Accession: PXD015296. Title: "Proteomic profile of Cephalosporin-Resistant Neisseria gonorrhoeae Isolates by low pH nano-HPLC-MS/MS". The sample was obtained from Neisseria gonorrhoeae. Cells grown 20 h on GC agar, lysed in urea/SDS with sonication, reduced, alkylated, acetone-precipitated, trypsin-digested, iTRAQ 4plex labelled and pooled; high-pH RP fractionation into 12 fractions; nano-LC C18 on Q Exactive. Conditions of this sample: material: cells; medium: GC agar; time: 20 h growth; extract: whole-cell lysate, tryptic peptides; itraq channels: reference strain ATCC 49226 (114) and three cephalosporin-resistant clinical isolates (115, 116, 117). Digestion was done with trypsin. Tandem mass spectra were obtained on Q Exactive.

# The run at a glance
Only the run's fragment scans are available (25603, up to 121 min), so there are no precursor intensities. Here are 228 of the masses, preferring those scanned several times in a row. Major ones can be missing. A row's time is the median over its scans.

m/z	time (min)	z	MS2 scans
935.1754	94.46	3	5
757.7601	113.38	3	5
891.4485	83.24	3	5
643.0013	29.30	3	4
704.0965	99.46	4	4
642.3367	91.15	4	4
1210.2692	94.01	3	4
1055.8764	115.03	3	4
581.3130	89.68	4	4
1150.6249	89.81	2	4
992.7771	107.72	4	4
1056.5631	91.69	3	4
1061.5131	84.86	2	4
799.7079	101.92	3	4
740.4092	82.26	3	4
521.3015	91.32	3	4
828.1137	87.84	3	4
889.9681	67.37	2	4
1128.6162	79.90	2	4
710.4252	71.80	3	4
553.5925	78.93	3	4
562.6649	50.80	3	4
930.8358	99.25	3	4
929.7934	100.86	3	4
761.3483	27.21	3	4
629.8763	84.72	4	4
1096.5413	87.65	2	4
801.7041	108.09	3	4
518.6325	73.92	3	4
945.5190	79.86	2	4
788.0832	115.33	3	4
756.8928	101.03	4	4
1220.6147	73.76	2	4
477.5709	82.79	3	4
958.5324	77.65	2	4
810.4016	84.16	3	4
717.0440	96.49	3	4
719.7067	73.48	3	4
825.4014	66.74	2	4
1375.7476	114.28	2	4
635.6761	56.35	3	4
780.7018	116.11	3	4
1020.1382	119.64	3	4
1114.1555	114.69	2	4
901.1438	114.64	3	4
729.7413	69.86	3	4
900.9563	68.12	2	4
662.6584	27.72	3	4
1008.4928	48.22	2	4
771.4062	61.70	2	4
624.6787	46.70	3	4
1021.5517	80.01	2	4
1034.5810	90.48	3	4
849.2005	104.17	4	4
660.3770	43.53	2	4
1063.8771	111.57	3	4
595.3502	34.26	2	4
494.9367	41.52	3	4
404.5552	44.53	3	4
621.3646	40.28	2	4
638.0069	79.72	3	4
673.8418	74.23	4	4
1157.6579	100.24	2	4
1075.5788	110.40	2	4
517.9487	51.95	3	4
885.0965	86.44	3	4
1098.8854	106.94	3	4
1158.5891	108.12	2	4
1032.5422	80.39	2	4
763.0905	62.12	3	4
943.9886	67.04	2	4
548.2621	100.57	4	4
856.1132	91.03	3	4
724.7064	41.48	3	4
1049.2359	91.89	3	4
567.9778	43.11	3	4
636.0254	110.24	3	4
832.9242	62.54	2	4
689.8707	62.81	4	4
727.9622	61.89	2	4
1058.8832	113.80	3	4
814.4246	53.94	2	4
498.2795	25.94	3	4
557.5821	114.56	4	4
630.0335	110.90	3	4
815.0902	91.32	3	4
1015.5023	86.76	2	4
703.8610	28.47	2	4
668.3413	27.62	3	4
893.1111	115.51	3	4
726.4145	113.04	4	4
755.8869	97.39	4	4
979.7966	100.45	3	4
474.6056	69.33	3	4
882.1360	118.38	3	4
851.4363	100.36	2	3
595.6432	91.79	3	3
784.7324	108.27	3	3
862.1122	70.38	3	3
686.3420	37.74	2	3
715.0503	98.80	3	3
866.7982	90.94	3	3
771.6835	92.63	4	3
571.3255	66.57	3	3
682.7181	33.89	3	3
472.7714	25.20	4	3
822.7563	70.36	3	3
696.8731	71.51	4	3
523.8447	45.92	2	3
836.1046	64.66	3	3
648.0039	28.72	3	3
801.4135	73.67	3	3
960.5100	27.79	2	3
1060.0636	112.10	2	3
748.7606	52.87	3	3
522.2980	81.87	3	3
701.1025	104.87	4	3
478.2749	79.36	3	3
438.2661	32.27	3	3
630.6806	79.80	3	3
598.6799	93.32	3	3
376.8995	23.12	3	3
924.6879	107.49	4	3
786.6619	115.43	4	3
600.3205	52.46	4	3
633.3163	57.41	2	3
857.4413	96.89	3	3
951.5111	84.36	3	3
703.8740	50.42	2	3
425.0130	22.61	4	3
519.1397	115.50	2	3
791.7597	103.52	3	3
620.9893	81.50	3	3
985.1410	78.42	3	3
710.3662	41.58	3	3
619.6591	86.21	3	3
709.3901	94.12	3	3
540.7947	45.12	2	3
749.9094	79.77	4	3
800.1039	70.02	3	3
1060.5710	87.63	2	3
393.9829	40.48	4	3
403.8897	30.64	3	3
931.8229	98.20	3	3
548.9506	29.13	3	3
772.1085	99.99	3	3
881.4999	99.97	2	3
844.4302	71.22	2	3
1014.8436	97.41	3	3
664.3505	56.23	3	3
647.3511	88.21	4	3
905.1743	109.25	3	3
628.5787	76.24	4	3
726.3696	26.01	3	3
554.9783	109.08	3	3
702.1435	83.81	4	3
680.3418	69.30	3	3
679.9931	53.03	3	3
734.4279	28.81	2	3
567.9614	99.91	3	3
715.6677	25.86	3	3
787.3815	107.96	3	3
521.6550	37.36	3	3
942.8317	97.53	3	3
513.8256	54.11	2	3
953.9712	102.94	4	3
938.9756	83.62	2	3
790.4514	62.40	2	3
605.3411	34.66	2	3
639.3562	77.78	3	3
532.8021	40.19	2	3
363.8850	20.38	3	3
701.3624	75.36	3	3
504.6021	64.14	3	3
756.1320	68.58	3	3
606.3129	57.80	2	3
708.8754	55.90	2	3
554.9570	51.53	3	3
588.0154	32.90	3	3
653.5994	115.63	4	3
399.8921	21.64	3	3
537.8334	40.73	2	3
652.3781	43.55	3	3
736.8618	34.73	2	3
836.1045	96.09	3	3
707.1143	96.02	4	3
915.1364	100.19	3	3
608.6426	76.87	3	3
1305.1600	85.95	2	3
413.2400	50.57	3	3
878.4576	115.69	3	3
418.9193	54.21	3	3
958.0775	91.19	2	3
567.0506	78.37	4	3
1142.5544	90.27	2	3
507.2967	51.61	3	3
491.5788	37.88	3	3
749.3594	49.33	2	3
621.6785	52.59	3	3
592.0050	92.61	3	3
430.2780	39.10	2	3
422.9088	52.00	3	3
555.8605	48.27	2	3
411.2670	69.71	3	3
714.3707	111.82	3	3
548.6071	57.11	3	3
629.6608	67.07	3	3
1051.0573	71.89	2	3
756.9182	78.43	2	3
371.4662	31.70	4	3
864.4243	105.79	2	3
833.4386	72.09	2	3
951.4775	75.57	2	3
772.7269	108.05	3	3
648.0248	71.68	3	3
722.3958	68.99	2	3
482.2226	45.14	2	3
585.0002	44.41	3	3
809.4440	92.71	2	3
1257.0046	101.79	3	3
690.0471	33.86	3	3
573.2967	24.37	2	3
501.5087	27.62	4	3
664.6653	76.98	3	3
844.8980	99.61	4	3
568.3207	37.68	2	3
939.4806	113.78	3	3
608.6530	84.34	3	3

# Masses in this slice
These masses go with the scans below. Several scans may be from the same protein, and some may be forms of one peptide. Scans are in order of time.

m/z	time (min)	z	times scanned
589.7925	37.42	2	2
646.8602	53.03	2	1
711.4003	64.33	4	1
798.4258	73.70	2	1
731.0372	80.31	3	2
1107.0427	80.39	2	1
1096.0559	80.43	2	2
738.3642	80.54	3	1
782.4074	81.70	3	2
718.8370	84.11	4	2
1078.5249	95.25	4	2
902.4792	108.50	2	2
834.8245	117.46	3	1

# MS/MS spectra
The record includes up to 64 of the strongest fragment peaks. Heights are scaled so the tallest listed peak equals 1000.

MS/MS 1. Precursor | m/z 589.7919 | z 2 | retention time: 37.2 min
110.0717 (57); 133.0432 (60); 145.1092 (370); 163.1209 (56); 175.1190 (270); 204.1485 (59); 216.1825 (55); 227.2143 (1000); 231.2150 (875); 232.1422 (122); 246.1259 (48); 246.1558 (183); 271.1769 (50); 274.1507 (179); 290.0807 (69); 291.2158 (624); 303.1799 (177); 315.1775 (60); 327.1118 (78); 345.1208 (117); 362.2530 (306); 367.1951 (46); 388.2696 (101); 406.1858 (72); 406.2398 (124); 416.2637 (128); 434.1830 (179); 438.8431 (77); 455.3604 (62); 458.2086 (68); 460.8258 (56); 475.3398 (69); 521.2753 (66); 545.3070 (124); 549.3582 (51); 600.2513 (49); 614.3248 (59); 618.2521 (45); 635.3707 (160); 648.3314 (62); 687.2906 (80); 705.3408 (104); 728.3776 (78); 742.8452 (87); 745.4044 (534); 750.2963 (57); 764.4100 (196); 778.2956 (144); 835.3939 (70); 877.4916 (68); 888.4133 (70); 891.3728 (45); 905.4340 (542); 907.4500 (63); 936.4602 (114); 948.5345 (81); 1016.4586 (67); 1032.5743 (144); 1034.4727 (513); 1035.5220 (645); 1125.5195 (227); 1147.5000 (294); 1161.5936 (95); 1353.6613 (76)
Peptide: [+144.1021]-EC[+57.0215]PSC[+57.0215]ILR (confidence 99%)
Annotation: 133.0432 -> C(cam) immonium, 145.1092 -> intact tag, 175.1190 -> y1, 246.1558 -> a1, 271.1769 -> y2-17, 274.1507 -> b1, 327.1118 -> internal-C[+57.0215]PS-18, 345.1208 -> internal-C[+57.0215]PS, 406.1858 -> a2, 434.1830 -> b2, 458.2086 -> internal-PSC[+57.0215]I, 600.2513 -> b4-18, 728.3776 -> y6-17, 745.4044 -> y6, 778.2956 -> b5, 888.4133 -> y7-17, 891.3728 -> b6, 905.4340 -> y7
Looks chimeric with: [+144.1021]-SAIEC[+57.0215]IAK[+144.1021], 2+, precursor 590.34. Ions: 291.2158 -> y1, 303.1799 -> b2, 362.2530 -> y2, 416.2637 -> b3, 475.3398 -> y3, 545.3070 -> b4, 635.3707 -> y4, 705.3408 -> b5, 764.4100 -> y5, 877.4916 -> y6, 948.5345 -> y7

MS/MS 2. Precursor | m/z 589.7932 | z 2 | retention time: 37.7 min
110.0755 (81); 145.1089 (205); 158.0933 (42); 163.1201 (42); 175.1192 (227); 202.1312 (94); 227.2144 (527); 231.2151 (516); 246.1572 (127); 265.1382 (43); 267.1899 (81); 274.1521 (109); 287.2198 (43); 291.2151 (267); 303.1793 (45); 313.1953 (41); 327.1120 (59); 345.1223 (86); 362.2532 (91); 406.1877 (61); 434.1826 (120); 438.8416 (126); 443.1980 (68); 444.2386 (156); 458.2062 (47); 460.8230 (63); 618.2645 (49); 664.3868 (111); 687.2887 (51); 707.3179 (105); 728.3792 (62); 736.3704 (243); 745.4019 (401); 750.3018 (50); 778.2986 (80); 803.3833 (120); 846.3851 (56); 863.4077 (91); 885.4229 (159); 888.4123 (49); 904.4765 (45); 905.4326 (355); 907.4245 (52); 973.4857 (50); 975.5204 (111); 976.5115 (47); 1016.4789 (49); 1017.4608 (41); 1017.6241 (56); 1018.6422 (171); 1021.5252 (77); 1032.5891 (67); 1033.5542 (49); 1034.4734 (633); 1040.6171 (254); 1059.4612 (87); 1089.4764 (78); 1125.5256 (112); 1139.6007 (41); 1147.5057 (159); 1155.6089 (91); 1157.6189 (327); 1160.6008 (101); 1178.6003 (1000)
The same precursor as scan 1. Shared peaks include scan 1's b1, b2, b5, y1, y6 and y7.
Peptide: [+144.1021]-EC[+57.0215]PSC[+57.0215]ILR (confidence 99%)
Annotation: 145.1089 -> intact tag, 158.0933 -> y1-17, 175.1192 -> y1, 246.1572 -> a1, 274.1521 -> b1, 406.1877 -> a2, 434.1826 -> b2, 618.2645 -> b4, 728.3792 -> y6-17, 745.4019 -> y6, 750.3018 -> a5, 778.2986 -> b5, 888.4123 -> y7-17, 905.4326 -> y7

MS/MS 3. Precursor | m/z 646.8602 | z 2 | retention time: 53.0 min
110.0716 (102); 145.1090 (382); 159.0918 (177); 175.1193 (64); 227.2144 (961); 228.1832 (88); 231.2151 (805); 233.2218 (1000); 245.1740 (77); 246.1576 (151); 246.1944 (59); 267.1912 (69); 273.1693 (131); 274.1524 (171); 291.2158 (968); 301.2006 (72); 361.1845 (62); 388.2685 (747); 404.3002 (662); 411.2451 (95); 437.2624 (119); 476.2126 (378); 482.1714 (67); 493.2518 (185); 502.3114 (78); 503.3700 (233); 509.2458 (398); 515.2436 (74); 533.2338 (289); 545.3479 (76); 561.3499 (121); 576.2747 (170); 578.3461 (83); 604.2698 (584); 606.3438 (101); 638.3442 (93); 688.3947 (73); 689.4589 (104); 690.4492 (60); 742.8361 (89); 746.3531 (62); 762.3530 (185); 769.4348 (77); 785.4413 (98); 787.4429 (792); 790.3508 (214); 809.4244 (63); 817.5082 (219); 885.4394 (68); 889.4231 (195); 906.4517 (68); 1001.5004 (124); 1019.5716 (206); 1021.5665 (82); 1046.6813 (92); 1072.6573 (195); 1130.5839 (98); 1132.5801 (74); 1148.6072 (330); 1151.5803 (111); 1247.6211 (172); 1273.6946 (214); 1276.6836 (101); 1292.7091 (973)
Peptide: [+144.1021]-ESDGAWVLK[+144.1021] (confidence 99%)
Annotation: 145.1090 -> intact tag, 159.0918 -> W immonium, 246.1576 -> a1, 274.1524 -> b1, 291.2158 -> y1, 361.1845 -> b2, 404.3002 -> y2, 476.2126 -> b3, 503.3700 -> y3, 533.2338 -> b4, 576.2747 -> a5, 604.2698 -> b5, 638.3442 -> parent-17(2+), 762.3530 -> a6, 790.3508 -> b6, 817.5082 -> y6, 889.4231 -> b7, 1019.5716 -> y8, 1292.7091 -> parent

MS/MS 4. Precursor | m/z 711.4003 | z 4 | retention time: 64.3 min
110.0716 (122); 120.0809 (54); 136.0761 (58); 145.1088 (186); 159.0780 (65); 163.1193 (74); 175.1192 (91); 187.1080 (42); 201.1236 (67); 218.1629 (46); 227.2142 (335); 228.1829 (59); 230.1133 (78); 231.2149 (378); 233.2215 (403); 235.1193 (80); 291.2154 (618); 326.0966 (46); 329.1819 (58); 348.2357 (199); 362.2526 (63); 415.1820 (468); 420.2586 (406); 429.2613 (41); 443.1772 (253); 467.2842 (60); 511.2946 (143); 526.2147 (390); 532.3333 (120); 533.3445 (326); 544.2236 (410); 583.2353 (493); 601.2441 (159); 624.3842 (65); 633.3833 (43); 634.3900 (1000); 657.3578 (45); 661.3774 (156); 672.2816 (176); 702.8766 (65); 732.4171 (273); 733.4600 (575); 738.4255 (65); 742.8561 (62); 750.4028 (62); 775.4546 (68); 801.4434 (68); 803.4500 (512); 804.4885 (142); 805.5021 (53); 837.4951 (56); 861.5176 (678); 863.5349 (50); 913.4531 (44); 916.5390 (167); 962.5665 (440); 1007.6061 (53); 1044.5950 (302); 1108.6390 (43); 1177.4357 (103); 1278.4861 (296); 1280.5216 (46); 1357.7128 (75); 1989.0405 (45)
Peptide: [+144.1021]-K[+144.1021]DEAALQLAGNTPHTAVVNLYGK[+144.1021] (confidence 99%)
Annotation: 110.0716 -> H immonium, 136.0761 -> Y immonium, 145.1088 -> intact tag, 291.2154 -> y1, 348.2357 -> y2, 511.2946 -> y3, 532.3333 -> b2, 624.3842 -> y4, 633.3833 -> a3, 661.3774 -> b3, 732.4171 -> b4, 738.4255 -> y5, 775.4546 -> a5, 803.4500 -> b5, 837.4951 -> y6, 916.5390 -> b6, 1007.6061 -> y8, 1044.5950 -> b7, 1108.6390 -> y9

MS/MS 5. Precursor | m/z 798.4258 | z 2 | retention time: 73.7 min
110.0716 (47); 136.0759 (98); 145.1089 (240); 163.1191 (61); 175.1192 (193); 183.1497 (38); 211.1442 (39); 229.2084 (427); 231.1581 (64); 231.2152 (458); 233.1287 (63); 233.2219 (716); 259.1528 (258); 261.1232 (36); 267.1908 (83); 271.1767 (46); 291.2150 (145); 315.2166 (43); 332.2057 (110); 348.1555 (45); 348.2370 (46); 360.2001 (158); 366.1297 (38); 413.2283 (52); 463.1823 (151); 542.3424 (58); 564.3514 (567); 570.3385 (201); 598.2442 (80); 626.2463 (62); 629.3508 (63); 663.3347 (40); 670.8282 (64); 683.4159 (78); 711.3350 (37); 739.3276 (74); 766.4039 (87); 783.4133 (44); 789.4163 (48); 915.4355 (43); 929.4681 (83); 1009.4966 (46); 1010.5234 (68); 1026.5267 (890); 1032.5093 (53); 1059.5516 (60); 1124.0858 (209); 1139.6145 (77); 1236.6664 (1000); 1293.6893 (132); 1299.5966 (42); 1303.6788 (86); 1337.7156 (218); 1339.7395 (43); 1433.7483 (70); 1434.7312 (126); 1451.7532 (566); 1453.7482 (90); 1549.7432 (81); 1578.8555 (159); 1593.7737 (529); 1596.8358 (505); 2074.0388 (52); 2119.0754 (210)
Peptide: [+144.1021]-NTPLPYSDYLIR (confidence 90%)
Annotation: 136.0759 -> Y immonium, 145.1089 -> intact tag, 175.1192 -> y1, 231.1581 -> a1, 259.1528 -> b1, 271.1767 -> y2-17, 332.2057 -> a2, 348.1555 -> internal-PYS, 360.2001 -> b2, 366.1297 -> internal-YSD, 463.1823 -> internal-PYSD, 542.3424 -> a4, 564.3514 -> y4, 570.3385 -> b4, 626.2463 -> internal-PYSDY, 739.3276 -> internal-PYSDYL, 766.4039 -> y6, 929.4681 -> y7, 1009.4966 -> y8-17, 1026.5267 -> y8, 1032.5093 -> b8, 1139.6145 -> y9, 1236.6664 -> y10, 1337.7156 -> y11

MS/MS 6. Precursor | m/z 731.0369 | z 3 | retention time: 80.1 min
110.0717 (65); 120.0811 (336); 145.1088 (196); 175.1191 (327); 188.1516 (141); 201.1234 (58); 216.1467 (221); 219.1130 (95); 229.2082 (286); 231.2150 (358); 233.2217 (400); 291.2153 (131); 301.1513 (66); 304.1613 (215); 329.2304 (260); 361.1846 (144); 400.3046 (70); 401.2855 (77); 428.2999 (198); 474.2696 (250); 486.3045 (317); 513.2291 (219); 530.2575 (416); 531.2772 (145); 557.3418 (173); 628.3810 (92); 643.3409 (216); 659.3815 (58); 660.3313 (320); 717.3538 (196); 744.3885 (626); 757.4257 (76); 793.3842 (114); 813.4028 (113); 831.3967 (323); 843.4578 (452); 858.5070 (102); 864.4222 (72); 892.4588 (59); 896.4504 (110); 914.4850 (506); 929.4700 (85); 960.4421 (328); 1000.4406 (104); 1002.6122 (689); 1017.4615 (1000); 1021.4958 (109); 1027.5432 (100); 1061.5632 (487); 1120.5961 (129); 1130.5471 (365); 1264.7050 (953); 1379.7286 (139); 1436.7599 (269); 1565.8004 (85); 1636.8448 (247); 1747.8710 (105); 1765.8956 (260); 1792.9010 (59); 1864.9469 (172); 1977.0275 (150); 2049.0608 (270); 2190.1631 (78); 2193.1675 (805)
Peptide: [+144.1021]-SELGEGNEGIFAVTIPEER (confidence 99%)
Annotation: 120.0811 -> F immonium, 145.1088 -> intact tag, 175.1191 -> y1, 201.1234 -> internal-VT, 219.1130 -> internal-FA, 304.1613 -> y2, 361.1846 -> b2, 474.2696 -> b3, 513.2291 -> y4-17, 530.2575 -> y4, 643.3409 -> y5, 660.3313 -> b5, 717.3538 -> b6, 744.3885 -> y6, 831.3967 -> b7, 843.4578 -> y7, 960.4421 -> b8, 1000.4406 -> b9-17, 1017.4615 -> b9, 1061.5632 -> y9, 1130.5471 -> b10

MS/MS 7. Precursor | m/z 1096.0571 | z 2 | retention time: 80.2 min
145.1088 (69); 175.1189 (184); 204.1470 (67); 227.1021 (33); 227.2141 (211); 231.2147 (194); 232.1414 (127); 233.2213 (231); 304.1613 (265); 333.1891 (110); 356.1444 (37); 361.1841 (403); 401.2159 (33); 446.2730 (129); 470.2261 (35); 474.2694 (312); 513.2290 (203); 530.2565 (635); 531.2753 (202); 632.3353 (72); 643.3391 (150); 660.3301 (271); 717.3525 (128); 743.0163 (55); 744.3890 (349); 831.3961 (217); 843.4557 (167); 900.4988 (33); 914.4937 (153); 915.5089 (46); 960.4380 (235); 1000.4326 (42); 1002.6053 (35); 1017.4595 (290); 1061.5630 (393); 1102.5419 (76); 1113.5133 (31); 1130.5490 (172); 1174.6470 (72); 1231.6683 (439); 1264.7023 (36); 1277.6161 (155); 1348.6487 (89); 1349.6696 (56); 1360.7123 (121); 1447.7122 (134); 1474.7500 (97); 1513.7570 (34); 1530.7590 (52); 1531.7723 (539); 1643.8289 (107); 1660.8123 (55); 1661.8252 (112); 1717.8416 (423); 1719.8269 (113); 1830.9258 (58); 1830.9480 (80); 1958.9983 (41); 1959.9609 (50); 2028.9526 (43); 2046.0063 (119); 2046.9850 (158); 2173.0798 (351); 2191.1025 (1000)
Same neutral mass as scan 6, in a different charge state and at about the same time. The peaks in common include scan 6's b10, y1, y2, y4, y5, y6, y7 and y9.
Peptide: [+144.1021]-SELGEGNEGIFAVTIPEER (confidence 99%)
Annotation: 145.1088 -> intact tag, 175.1189 -> y1, 204.1470 -> a1, 227.1021 -> internal-PE, 232.1414 -> b1, 304.1613 -> y2, 333.1891 -> a2, 356.1444 -> internal-PEE, 361.1841 -> b2, 446.2730 -> a3, 474.2694 -> b3, 513.2290 -> y4-17, 530.2565 -> y4, 632.3353 -> a5, 643.3391 -> y5, 660.3301 -> b5, 717.3525 -> b6, 744.3890 -> y6, 831.3961 -> b7, 843.4557 -> y7, 914.4937 -> y8, 960.4380 -> b8, 1000.4326 -> b9-17, 1017.4595 -> b9, 1061.5630 -> y9, 1102.5419 -> a10, 1113.5133 -> b10-17, 1130.5490 -> b10, 1174.6470 -> y10, 1231.6683 -> y11, 1277.6161 -> b11, 1348.6487 -> b12, 1360.7123 -> y12, 1447.7122 -> b13, 1474.7500 -> y13, 1513.7570 -> y14-18, 1530.7590 -> b14-18, 1531.7723 -> y14, 1643.8289 -> b15-18, 1660.8123 -> y15, 1717.8416 -> y16, 1830.9258 -> y17, 1959.9609 -> y18, 2191.1025 -> parent

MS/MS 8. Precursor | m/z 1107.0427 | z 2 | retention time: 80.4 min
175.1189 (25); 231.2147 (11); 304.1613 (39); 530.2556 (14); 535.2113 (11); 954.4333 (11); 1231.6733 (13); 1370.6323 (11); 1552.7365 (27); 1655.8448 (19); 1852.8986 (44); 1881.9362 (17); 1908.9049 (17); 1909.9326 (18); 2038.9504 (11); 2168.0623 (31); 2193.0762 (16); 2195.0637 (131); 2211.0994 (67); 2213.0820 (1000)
Peptide: [+144.1021]-SELGEGNEGIFAVTIPEER + a sodium ion in place of a proton (+21.982 Da) (site open) (confidence 40%)
Annotation: 175.1189 -> y1, 304.1613 -> y2, 530.2556 -> y4, 1231.6733 -> y11, 1370.6323 -> b12, 1552.7365 -> b14-18, 1852.8986 -> y17, 1881.9362 -> a17, 1909.9326 -> b17, 2038.9504 -> b18, 2213.0820 -> parent

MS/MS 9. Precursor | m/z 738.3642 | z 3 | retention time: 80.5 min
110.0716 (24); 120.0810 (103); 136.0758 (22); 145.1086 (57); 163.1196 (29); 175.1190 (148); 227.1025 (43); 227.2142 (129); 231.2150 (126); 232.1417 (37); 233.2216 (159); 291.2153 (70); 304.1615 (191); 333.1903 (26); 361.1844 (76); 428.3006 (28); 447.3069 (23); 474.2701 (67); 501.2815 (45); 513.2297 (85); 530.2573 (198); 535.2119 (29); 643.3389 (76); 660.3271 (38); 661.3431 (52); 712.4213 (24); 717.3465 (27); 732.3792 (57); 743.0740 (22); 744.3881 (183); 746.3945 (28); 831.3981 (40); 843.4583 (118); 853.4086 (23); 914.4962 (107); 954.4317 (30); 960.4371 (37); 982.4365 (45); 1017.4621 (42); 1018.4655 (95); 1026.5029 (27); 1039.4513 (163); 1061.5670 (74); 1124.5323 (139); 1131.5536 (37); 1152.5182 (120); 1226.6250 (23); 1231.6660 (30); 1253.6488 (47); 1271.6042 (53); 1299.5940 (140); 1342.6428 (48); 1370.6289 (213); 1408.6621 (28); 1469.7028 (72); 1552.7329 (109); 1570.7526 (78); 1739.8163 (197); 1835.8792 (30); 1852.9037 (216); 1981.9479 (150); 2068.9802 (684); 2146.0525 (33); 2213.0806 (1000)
Against scan 7, the neutral mass is about 21.97 Da heavier. The peaks in common include that scan's y2, y4, y5, y6, y7, y8, y9 and y11. Shifted by that mass: that scan's b9 to 1039.4513, b10 to 1152.5182, b11 to 1299.5940, b12 to 1370.6289, b13 to 1469.7028.
Peptide: [+144.1021]-SELGEGNEGIFAVTIPEER + a sodium ion in place of a proton (+21.982 Da) (site open) (confidence 90%)
Annotation: 120.0810 -> F immonium, 145.1086 -> intact tag, 175.1190 -> y1, 227.1025 -> internal-PE, 232.1417 -> b1, 304.1615 -> y2, 333.1903 -> a2, 361.1844 -> b2, 474.2701 -> b3, 513.2297 -> y4-17, 530.2573 -> y4, 643.3389 -> y5, 660.3271 -> b5, 717.3465 -> b6, 744.3881 -> y6, 831.3981 -> b7, 843.4583 -> y7, 914.4962 -> y8, 1039.4513 -> b9, 1061.5670 -> y9, 1124.5323 -> a10, 1152.5182 -> b10, 1231.6660 -> y11, 1271.6042 -> a11, 1299.5940 -> b11, 1342.6428 -> a12, 1370.6289 -> b12, 1469.7028 -> b13, 1552.7329 -> b14-18, 1570.7526 -> b14, 1739.8163 -> y16, 1835.8792 -> y17-17, 1852.9037 -> y17, 1981.9479 -> y18, 2213.0806 -> parent

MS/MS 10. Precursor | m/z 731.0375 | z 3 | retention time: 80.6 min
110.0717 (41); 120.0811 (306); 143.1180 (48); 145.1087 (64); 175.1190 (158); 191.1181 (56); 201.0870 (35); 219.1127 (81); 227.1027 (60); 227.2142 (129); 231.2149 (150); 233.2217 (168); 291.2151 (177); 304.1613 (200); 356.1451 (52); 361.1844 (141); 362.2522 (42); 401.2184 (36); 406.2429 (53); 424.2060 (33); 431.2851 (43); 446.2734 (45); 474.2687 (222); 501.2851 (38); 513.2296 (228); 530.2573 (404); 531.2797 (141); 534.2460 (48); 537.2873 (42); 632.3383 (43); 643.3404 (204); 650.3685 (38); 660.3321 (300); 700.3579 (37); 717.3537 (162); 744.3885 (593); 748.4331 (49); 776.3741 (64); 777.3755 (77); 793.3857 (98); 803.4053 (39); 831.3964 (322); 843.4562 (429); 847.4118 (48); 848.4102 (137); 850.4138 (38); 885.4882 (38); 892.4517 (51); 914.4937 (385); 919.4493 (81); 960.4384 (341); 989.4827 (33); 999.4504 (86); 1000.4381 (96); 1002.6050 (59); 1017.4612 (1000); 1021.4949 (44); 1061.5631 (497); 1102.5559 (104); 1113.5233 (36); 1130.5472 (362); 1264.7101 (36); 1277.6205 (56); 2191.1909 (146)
Same precursor as scan 6. The peaks in common include that scan's b10, y1, y2, y4, y5, y6, y7 and y9.
Peptide: [+144.1021]-SELGEGNEGIFAVTIPEER (confidence 99%)
Annotation: 120.0811 -> F immonium, 145.1087 -> intact tag, 175.1190 -> y1, 191.1181 -> internal-FA-28, 219.1127 -> internal-FA, 227.1027 -> internal-PE, 304.1613 -> y2, 356.1451 -> internal-PEE, 361.1844 -> b2, 446.2734 -> a3, 474.2687 -> b3, 513.2296 -> y4-17, 530.2573 -> y4, 632.3383 -> a5, 643.3404 -> y5, 660.3321 -> b5, 717.3537 -> b6, 744.3885 -> y6, 803.4053 -> a7, 831.3964 -> b7, 843.4562 -> y7, 850.4138 -> y16-18(2+), 914.4937 -> y8, 960.4384 -> b8, 999.4504 -> b9-18, 1000.4381 -> b9-17, 1017.4612 -> b9, 1061.5631 -> y9, 1102.5559 -> a10, 1113.5233 -> b10-17, 1130.5472 -> b10, 1277.6205 -> b11

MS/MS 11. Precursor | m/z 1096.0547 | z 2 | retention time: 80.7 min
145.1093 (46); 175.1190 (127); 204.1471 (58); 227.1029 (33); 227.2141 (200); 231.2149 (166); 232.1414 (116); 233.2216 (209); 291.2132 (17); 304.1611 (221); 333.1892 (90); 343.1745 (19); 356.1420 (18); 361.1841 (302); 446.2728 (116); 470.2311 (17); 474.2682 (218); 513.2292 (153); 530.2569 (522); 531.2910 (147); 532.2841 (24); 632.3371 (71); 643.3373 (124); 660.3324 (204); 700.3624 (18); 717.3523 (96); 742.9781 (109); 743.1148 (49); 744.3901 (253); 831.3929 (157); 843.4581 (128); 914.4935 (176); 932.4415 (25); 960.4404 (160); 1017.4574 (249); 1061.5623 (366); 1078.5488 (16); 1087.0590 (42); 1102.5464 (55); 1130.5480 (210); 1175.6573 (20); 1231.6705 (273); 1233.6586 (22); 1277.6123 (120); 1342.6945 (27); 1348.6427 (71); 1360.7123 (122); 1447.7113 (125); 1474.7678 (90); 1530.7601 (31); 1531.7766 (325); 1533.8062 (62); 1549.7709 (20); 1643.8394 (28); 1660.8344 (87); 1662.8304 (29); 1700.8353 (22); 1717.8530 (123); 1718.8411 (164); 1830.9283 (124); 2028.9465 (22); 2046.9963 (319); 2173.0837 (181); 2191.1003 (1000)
The same neutral mass as scan 10, at another charge and at about the same time. Shared peaks include that scan's y1, y2, y4, y5, y6, y7, y8 and y9.
Peptide: [+144.1021]-SELGEGNEGIFAVTIPEER (confidence 99%)
Annotation: 145.1093 -> intact tag, 175.1190 -> y1, 204.1471 -> a1, 227.1029 -> internal-PE, 232.1414 -> b1, 304.1611 -> y2, 333.1892 -> a2, 343.1745 -> b2-18, 361.1841 -> b2, 446.2728 -> a3, 474.2682 -> b3, 513.2292 -> y4-17, 530.2569 -> y4, 531.2910 -> b4, 632.3371 -> a5, 643.3373 -> y5, 660.3324 -> b5, 717.3523 -> b6, 744.3901 -> y6, 831.3929 -> b7, 843.4581 -> y7, 914.4935 -> y8, 932.4415 -> a8, 960.4404 -> b8, 1017.4574 -> b9, 1061.5623 -> y9, 1087.0590 -> parent-18(2+), 1102.5464 -> a10, 1130.5480 -> b10, 1231.6705 -> y11, 1277.6123 -> b11, 1342.6945 -> y12-18, 1348.6427 -> b12, 1360.7123 -> y12, 1447.7113 -> b13, 1474.7678 -> y13, 1530.7601 -> b14-18, 1531.7766 -> y14, 1643.8394 -> b15-18, 1660.8344 -> y15, 1717.8530 -> y16, 1830.9283 -> y17, 2191.1003 -> parent

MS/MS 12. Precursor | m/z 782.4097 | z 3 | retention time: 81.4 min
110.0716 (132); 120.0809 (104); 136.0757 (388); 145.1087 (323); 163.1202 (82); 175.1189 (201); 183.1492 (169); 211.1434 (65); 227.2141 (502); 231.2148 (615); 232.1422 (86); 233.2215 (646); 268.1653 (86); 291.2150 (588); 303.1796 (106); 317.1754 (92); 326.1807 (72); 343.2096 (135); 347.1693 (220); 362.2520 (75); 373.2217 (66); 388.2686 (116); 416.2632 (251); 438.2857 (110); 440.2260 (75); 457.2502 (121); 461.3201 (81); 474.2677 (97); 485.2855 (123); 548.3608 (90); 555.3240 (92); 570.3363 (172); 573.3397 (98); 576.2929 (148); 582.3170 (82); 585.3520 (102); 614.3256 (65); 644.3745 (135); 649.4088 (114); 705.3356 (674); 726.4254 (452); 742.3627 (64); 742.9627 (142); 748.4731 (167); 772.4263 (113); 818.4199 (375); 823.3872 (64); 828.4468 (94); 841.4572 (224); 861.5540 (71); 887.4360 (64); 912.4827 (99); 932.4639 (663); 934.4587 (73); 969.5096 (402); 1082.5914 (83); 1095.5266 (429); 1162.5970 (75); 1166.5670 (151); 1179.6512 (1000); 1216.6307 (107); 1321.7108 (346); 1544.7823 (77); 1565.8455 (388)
Peptide: [+144.1021]-SALC[+57.0215]ELNYAPLGADGVINPAR (confidence 99%)
Annotation: 136.0757 -> Y immonium, 145.1087 -> intact tag, 175.1189 -> y1, 183.1492 -> internal-PL-28, 211.1434 -> internal-PL, 232.1422 -> b1, 268.1653 -> internal-PLG, 303.1796 -> b2, 326.1807 -> y3-17, 343.2096 -> y3, 388.2686 -> a3, 416.2632 -> b3, 440.2260 -> y4-17, 457.2502 -> y4, 570.3363 -> y5, 576.2929 -> b4, 705.3356 -> b5, 726.4254 -> y7, 818.4199 -> b6, 841.4572 -> y8, 912.4827 -> y9, 932.4639 -> b7, 969.5096 -> y10, 1082.5914 -> y11, 1095.5266 -> b8, 1166.5670 -> b9, 1179.6512 -> y12

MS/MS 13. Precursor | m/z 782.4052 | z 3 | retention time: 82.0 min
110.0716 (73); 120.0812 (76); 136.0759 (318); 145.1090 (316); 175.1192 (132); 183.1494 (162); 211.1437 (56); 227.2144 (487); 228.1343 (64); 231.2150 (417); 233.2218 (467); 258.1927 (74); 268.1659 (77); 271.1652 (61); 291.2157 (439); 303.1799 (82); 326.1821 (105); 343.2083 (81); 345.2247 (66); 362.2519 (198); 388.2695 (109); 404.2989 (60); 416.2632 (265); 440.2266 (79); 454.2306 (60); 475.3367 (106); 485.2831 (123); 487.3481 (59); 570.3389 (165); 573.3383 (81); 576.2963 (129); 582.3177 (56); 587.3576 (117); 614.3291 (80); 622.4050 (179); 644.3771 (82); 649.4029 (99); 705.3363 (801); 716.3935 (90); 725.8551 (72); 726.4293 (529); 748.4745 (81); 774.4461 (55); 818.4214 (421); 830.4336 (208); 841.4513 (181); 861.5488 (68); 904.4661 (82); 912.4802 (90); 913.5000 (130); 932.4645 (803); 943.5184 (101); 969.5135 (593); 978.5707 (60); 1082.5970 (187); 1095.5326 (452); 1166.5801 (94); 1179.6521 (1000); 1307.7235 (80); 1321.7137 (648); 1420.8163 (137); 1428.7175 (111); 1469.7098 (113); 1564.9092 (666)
Same precursor as scan 12. Recurring here: that scan's y3, y5, y7, y8, y9, y10, y11 and y12.
Peptide: [+144.1021]-SALC[+57.0215]ELNYAPLGADGVINPAR (confidence 99%)
Annotation: 136.0759 -> Y immonium, 145.1090 -> intact tag, 175.1192 -> y1, 183.1494 -> internal-PL-28, 211.1437 -> internal-PL, 228.1343 -> internal-LN, 268.1659 -> internal-PLG, 303.1799 -> b2, 326.1821 -> y3-17, 343.2083 -> y3, 388.2695 -> a3, 416.2632 -> b3, 440.2266 -> y4-17, 454.2306 -> internal-PLGAD, 570.3389 -> y5, 576.2963 -> b4, 705.3363 -> b5, 726.4293 -> y7, 818.4214 -> b6, 841.4513 -> y8, 904.4661 -> a7, 912.4802 -> y9, 932.4645 -> b7, 969.5135 -> y10, 1082.5970 -> y11, 1095.5326 -> b8, 1166.5801 -> b9, 1179.6521 -> y12

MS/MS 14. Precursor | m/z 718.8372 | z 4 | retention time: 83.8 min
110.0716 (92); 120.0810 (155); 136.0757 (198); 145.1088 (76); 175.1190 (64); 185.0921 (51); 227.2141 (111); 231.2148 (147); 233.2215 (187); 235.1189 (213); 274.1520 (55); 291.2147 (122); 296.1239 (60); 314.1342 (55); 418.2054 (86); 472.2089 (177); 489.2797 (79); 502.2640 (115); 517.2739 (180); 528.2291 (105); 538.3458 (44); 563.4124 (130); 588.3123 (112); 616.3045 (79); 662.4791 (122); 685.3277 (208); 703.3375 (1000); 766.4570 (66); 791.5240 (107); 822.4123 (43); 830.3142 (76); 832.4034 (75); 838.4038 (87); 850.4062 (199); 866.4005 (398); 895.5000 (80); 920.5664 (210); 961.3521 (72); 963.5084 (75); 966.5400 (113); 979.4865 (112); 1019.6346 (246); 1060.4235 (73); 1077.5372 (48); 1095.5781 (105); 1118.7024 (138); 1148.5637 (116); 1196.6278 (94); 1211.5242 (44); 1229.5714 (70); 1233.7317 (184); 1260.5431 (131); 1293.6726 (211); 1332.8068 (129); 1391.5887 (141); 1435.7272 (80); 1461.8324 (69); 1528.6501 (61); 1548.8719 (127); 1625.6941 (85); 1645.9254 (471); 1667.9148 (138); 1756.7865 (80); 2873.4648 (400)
Peptide: [+144.1021]-LEDNSFINAVPHMSLVMNEDHC[+57.0215]R (confidence 99%)
Annotation: 110.0716 -> H immonium, 120.0810 -> F immonium, 145.1088 -> intact tag, 175.1190 -> y1, 472.2089 -> y3, 502.2640 -> b3, 588.3123 -> a4, 616.3045 -> b4, 685.3277 -> b5-18, 703.3375 -> b5, 822.4123 -> a6, 830.3142 -> y6, 832.4034 -> b6-18, 850.4062 -> b6, 961.3521 -> y7, 1060.4235 -> y8, 1077.5372 -> b8, 1148.5637 -> b9, 1260.5431 -> y10, 1391.5887 -> y11, 1528.6501 -> y12, 1625.6941 -> y13

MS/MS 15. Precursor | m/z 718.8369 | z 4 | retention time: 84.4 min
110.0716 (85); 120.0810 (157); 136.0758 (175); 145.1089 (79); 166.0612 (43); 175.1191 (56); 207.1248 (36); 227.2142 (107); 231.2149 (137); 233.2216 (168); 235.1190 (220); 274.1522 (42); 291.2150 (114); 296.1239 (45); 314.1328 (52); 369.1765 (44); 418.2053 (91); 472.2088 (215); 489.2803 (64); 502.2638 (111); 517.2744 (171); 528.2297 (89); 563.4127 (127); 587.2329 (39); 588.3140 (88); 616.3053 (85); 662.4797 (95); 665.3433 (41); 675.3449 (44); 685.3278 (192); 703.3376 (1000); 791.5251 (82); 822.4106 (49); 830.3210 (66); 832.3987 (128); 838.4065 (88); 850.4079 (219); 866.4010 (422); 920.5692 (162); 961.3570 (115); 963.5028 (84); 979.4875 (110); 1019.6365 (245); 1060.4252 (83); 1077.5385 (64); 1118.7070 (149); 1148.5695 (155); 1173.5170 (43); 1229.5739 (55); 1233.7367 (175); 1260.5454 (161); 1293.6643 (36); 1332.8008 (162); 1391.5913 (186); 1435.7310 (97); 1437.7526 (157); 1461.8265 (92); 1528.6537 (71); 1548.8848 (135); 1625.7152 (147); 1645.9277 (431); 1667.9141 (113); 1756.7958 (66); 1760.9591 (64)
Same precursor as scan 14. The peaks in common include scan 14's y3, y6, y7, y8, y10, y11, y12 and y13.
Peptide: [+144.1021]-LEDNSFINAVPHMSLVMNEDHC[+57.0215]R (confidence 99%)
Annotation: 110.0716 -> H immonium, 120.0810 -> F immonium, 145.1089 -> intact tag, 175.1191 -> y1, 207.1248 -> internal-PH-28, 235.1190 -> internal-PH, 472.2088 -> y3, 502.2638 -> b3, 587.2329 -> y4, 588.3140 -> a4, 616.3053 -> b4, 665.3433 -> internal-PHMSLV, 675.3449 -> a5, 685.3278 -> b5-18, 703.3376 -> b5, 822.4106 -> a6, 830.3210 -> y6, 832.3987 -> b6-18, 850.4079 -> b6, 961.3570 -> y7, 1060.4252 -> y8, 1077.5385 -> b8, 1148.5695 -> b9, 1173.5170 -> y9, 1260.5454 -> y10, 1391.5913 -> y11, 1528.6537 -> y12, 1625.7152 -> y13

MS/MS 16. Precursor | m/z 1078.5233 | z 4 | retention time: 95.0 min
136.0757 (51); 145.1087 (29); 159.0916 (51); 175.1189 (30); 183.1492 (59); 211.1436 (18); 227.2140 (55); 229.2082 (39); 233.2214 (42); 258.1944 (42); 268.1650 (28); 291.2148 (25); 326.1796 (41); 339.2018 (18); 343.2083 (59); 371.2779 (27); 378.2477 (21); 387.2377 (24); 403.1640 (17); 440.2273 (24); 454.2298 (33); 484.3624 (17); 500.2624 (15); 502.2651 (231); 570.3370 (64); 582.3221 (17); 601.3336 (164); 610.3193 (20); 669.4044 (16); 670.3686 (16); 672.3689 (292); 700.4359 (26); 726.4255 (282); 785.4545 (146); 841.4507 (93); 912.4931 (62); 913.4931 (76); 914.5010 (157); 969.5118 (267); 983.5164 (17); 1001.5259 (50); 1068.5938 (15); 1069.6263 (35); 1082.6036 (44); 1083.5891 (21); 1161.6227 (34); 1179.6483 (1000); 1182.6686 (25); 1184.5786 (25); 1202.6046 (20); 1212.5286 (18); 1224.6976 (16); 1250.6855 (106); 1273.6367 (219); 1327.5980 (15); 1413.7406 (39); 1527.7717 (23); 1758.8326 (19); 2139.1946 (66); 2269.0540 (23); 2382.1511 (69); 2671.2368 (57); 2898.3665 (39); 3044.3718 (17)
Compared with scan 12, this peptide measures about 1965.86 Da heavier. Recurring here: that scan's y3, y5, y7, y8, y9, y10, y11 and y12. Shifted by that mass: that scan's b2 to 2269.0540 (b21 here), b3 to 2382.1511 (b22 here), b5 to 2671.2368 (b24 here), b7 to 2898.3665 (b26 here).
Peptide: [+144.1021]-LEDVALESSNAWNNAGTGHSALC[+57.0215]ELNYAPLGADGVINPAR (confidence 99%)
Annotation: 136.0757 -> Y immonium, 145.1087 -> intact tag, 159.0916 -> W immonium, 175.1189 -> y1, 183.1492 -> internal-PL-28, 211.1436 -> internal-PL, 258.1944 -> b1, 268.1650 -> internal-PLG, 326.1796 -> y3-17, 339.2018 -> internal-APLG, 343.2083 -> y3, 387.2377 -> b2, 403.1640 -> internal-LC[+57.0215]E, 440.2273 -> y4-17, 454.2298 -> internal-PLGAD, 502.2651 -> b3, 570.3370 -> y5, 601.3336 -> b4, 669.4044 -> y6, 672.3689 -> b5, 726.4255 -> y7, 785.4545 -> b6, 841.4507 -> y8, 912.4931 -> y9, 914.5010 -> b7, 969.5118 -> y10, 983.5164 -> b8-18, 1001.5259 -> b8, 1082.6036 -> y11, 1161.6227 -> y12-18, 1179.6483 -> y12, 1184.5786 -> b10-18, 1202.6046 -> b10, 1250.6855 -> y13, 1273.6367 -> b11, 1327.5980 -> b24-17(2+), 1413.7406 -> y14, 1527.7717 -> y15, 1758.8326 -> b15, 2269.0540 -> b21, 2382.1511 -> b22, 2671.2368 -> b24, 2898.3665 -> b26, 3044.3718 -> b27-17

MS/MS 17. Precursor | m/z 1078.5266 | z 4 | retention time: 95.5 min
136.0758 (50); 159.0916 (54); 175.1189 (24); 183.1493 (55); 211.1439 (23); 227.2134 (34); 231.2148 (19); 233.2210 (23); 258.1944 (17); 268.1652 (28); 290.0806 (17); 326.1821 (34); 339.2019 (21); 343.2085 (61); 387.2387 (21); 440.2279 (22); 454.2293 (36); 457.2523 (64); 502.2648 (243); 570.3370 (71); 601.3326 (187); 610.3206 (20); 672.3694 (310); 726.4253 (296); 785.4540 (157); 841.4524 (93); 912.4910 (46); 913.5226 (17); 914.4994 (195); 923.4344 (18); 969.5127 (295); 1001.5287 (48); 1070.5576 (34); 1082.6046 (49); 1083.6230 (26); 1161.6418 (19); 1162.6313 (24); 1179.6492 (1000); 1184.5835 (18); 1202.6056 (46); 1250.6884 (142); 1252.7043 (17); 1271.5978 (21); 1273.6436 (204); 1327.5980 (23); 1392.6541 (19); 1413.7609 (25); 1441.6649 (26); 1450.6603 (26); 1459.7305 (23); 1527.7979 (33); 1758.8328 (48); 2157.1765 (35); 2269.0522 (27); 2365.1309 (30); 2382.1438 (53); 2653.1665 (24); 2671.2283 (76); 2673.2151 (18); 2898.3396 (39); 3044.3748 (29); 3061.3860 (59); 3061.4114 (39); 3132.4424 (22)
The same precursor as scan 16. Shared peaks include scan 16's y8, y9, y10, y11, y12, y13, y14 and y15.
Peptide: [+144.1021]-LEDVALESSNAWNNAGTGHSALC[+57.0215]ELNYAPLGADGVINPAR (confidence 99%)
Annotation: 136.0758 -> Y immonium, 159.0916 -> W immonium, 175.1189 -> y1, 183.1493 -> internal-PL-28, 211.1439 -> internal-PL, 258.1944 -> b1, 268.1652 -> internal-PLG, 290.0806 -> internal-C[+57.0215]E, 326.1821 -> y3-17, 339.2019 -> internal-APLG, 343.2085 -> y3, 387.2387 -> b2, 440.2279 -> y4-17, 454.2293 -> internal-PLGAD, 457.2523 -> y4, 502.2648 -> b3, 570.3370 -> y5, 601.3326 -> b4, 672.3694 -> b5, 726.4253 -> y7, 785.4540 -> b6, 841.4524 -> y8, 912.4910 -> y9, 914.4994 -> b7, 969.5127 -> y10, 1001.5287 -> b8, 1070.5576 -> b9-18, 1082.6046 -> y11, 1161.6418 -> y12-18, 1162.6313 -> y12-17, 1179.6492 -> y12, 1184.5835 -> b10-18, 1202.6056 -> b10, 1250.6884 -> y13, 1271.5978 -> b23(2+), 1273.6436 -> b11, 1327.5980 -> b24-17(2+), 1392.6541 -> b25(2+), 1413.7609 -> y14, 1459.7305 -> b12, 1527.7979 -> y15, 1758.8328 -> b15, 2269.0522 -> b21, 2365.1309 -> b22-17, 2382.1438 -> b22, 2671.2283 -> b24, 2898.3396 -> b26, 3044.3748 -> b27-17, 3061.4114 -> b27, 3132.4424 -> b28

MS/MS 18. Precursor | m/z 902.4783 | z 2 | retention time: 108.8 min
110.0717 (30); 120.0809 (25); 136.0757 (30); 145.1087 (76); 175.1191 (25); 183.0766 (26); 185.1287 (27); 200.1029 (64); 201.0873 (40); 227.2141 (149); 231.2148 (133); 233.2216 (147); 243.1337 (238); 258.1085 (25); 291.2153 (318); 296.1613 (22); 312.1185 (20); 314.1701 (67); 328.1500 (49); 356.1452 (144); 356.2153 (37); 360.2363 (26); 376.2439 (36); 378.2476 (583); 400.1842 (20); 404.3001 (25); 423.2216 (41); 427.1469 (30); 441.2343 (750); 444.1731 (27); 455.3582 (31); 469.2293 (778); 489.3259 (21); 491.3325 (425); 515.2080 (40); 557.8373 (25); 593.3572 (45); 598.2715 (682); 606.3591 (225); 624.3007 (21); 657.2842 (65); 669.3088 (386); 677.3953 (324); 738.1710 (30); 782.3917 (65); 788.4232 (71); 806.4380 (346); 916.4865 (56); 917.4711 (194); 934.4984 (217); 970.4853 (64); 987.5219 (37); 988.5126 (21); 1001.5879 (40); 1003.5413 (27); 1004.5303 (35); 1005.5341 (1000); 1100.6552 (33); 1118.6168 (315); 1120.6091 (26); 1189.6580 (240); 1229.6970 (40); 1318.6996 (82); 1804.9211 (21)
Peptide: unknown

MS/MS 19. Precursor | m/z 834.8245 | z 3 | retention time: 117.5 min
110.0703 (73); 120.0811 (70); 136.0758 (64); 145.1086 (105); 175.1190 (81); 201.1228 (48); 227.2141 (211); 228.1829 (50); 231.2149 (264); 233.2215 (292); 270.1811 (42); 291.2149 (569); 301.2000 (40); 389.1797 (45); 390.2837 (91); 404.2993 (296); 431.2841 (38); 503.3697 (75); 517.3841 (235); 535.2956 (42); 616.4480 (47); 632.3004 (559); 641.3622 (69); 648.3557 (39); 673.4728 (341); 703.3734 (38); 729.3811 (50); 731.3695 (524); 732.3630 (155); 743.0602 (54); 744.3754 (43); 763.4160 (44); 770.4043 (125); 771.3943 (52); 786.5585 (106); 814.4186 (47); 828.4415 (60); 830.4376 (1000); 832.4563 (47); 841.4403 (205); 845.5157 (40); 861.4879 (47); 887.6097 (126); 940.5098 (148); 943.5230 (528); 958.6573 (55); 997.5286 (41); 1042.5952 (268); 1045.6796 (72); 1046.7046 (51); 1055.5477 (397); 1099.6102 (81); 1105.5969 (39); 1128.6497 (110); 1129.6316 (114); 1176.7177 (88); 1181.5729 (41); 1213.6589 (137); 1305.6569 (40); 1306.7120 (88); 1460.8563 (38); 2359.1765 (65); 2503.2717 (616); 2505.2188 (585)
Peptide: [+144.1021]-AEATDVVLVGGGIMSATLGVLLK[+144.1021] (confidence 90%)
Annotation: 145.1086 -> intact tag, 270.1811 -> internal-LVG, 291.2149 -> y1, 404.2993 -> y2, 517.3841 -> y3, 616.4480 -> y4, 632.3004 -> b5, 673.4728 -> y5, 703.3734 -> a6, 731.3695 -> b6, 786.5585 -> y6, 830.4376 -> b7, 887.6097 -> y7, 943.5230 -> b8, 1042.5952 -> b9, 1045.6796 -> y9, 1099.6102 -> b10, 1176.7177 -> y10, 1213.6589 -> b12, 1460.8563 -> y14

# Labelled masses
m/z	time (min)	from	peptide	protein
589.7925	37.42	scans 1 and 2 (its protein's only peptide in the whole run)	[+144.1021]-EC[+57.0215]PSC[+57.0215]ILR	queC (rests on one peptide)
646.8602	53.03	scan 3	[+144.1021]-ESDGAWVLK[+144.1021]	mqo
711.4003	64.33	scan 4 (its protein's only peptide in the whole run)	[+144.1021]-K[+144.1021]DEAALQLAGNTPHTAVVNLYGK[+144.1021]	sppA (rests on one peptide)
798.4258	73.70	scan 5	[+144.1021]-NTPLPYSDYLIR	ilvA
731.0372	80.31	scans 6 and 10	[+144.1021]-SELGEGNEGIFAVTIPEER	ilvA
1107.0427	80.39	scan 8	[+144.1021]-SELGEGNEGIFAVTIPEER + a sodium ion in place of a proton (+21.982 Da) (site open) (only a guess)	ilvA, if the peptide is right
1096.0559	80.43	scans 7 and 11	[+144.1021]-SELGEGNEGIFAVTIPEER	ilvA
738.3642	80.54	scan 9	[+144.1021]-SELGEGNEGIFAVTIPEER with a sodium ion in place of a proton (+21.982 Da); the site is not settled	ilvA
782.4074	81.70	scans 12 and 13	[+144.1021]-SALC[+57.0215]ELNYAPLGADGVINPAR	mqo
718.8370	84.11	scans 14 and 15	[+144.1021]-LEDNSFINAVPHMSLVMNEDHC[+57.0215]R	mqo
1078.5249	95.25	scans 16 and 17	[+144.1021]-LEDVALESSNAWNNAGTGHSALC[+57.0215]ELNYAPLGADGVINPAR	mqo
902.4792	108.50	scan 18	not assigned	-
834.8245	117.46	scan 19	[+144.1021]-AEATDVVLVGGGIMSATLGVLLK[+144.1021]	mqo

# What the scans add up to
- Scans 3, 12, 13, 14, 15, 16, 17 and 19: 5 peptides of Probable malate:quinone oxidoreductase (mqo, Q5F5E9). These scans cover residues 2-24, 38-77, 101-123 and 210-218 of its 488 residues.
- Scans 5, 6, 7, 9, 10 and 11: 2 peptides of L-threonine dehydratase (ilvA, A0A1D3E818). These scans cover residues 2-13 and 326-344 of its 508 residues. Scan 8 may belong here too.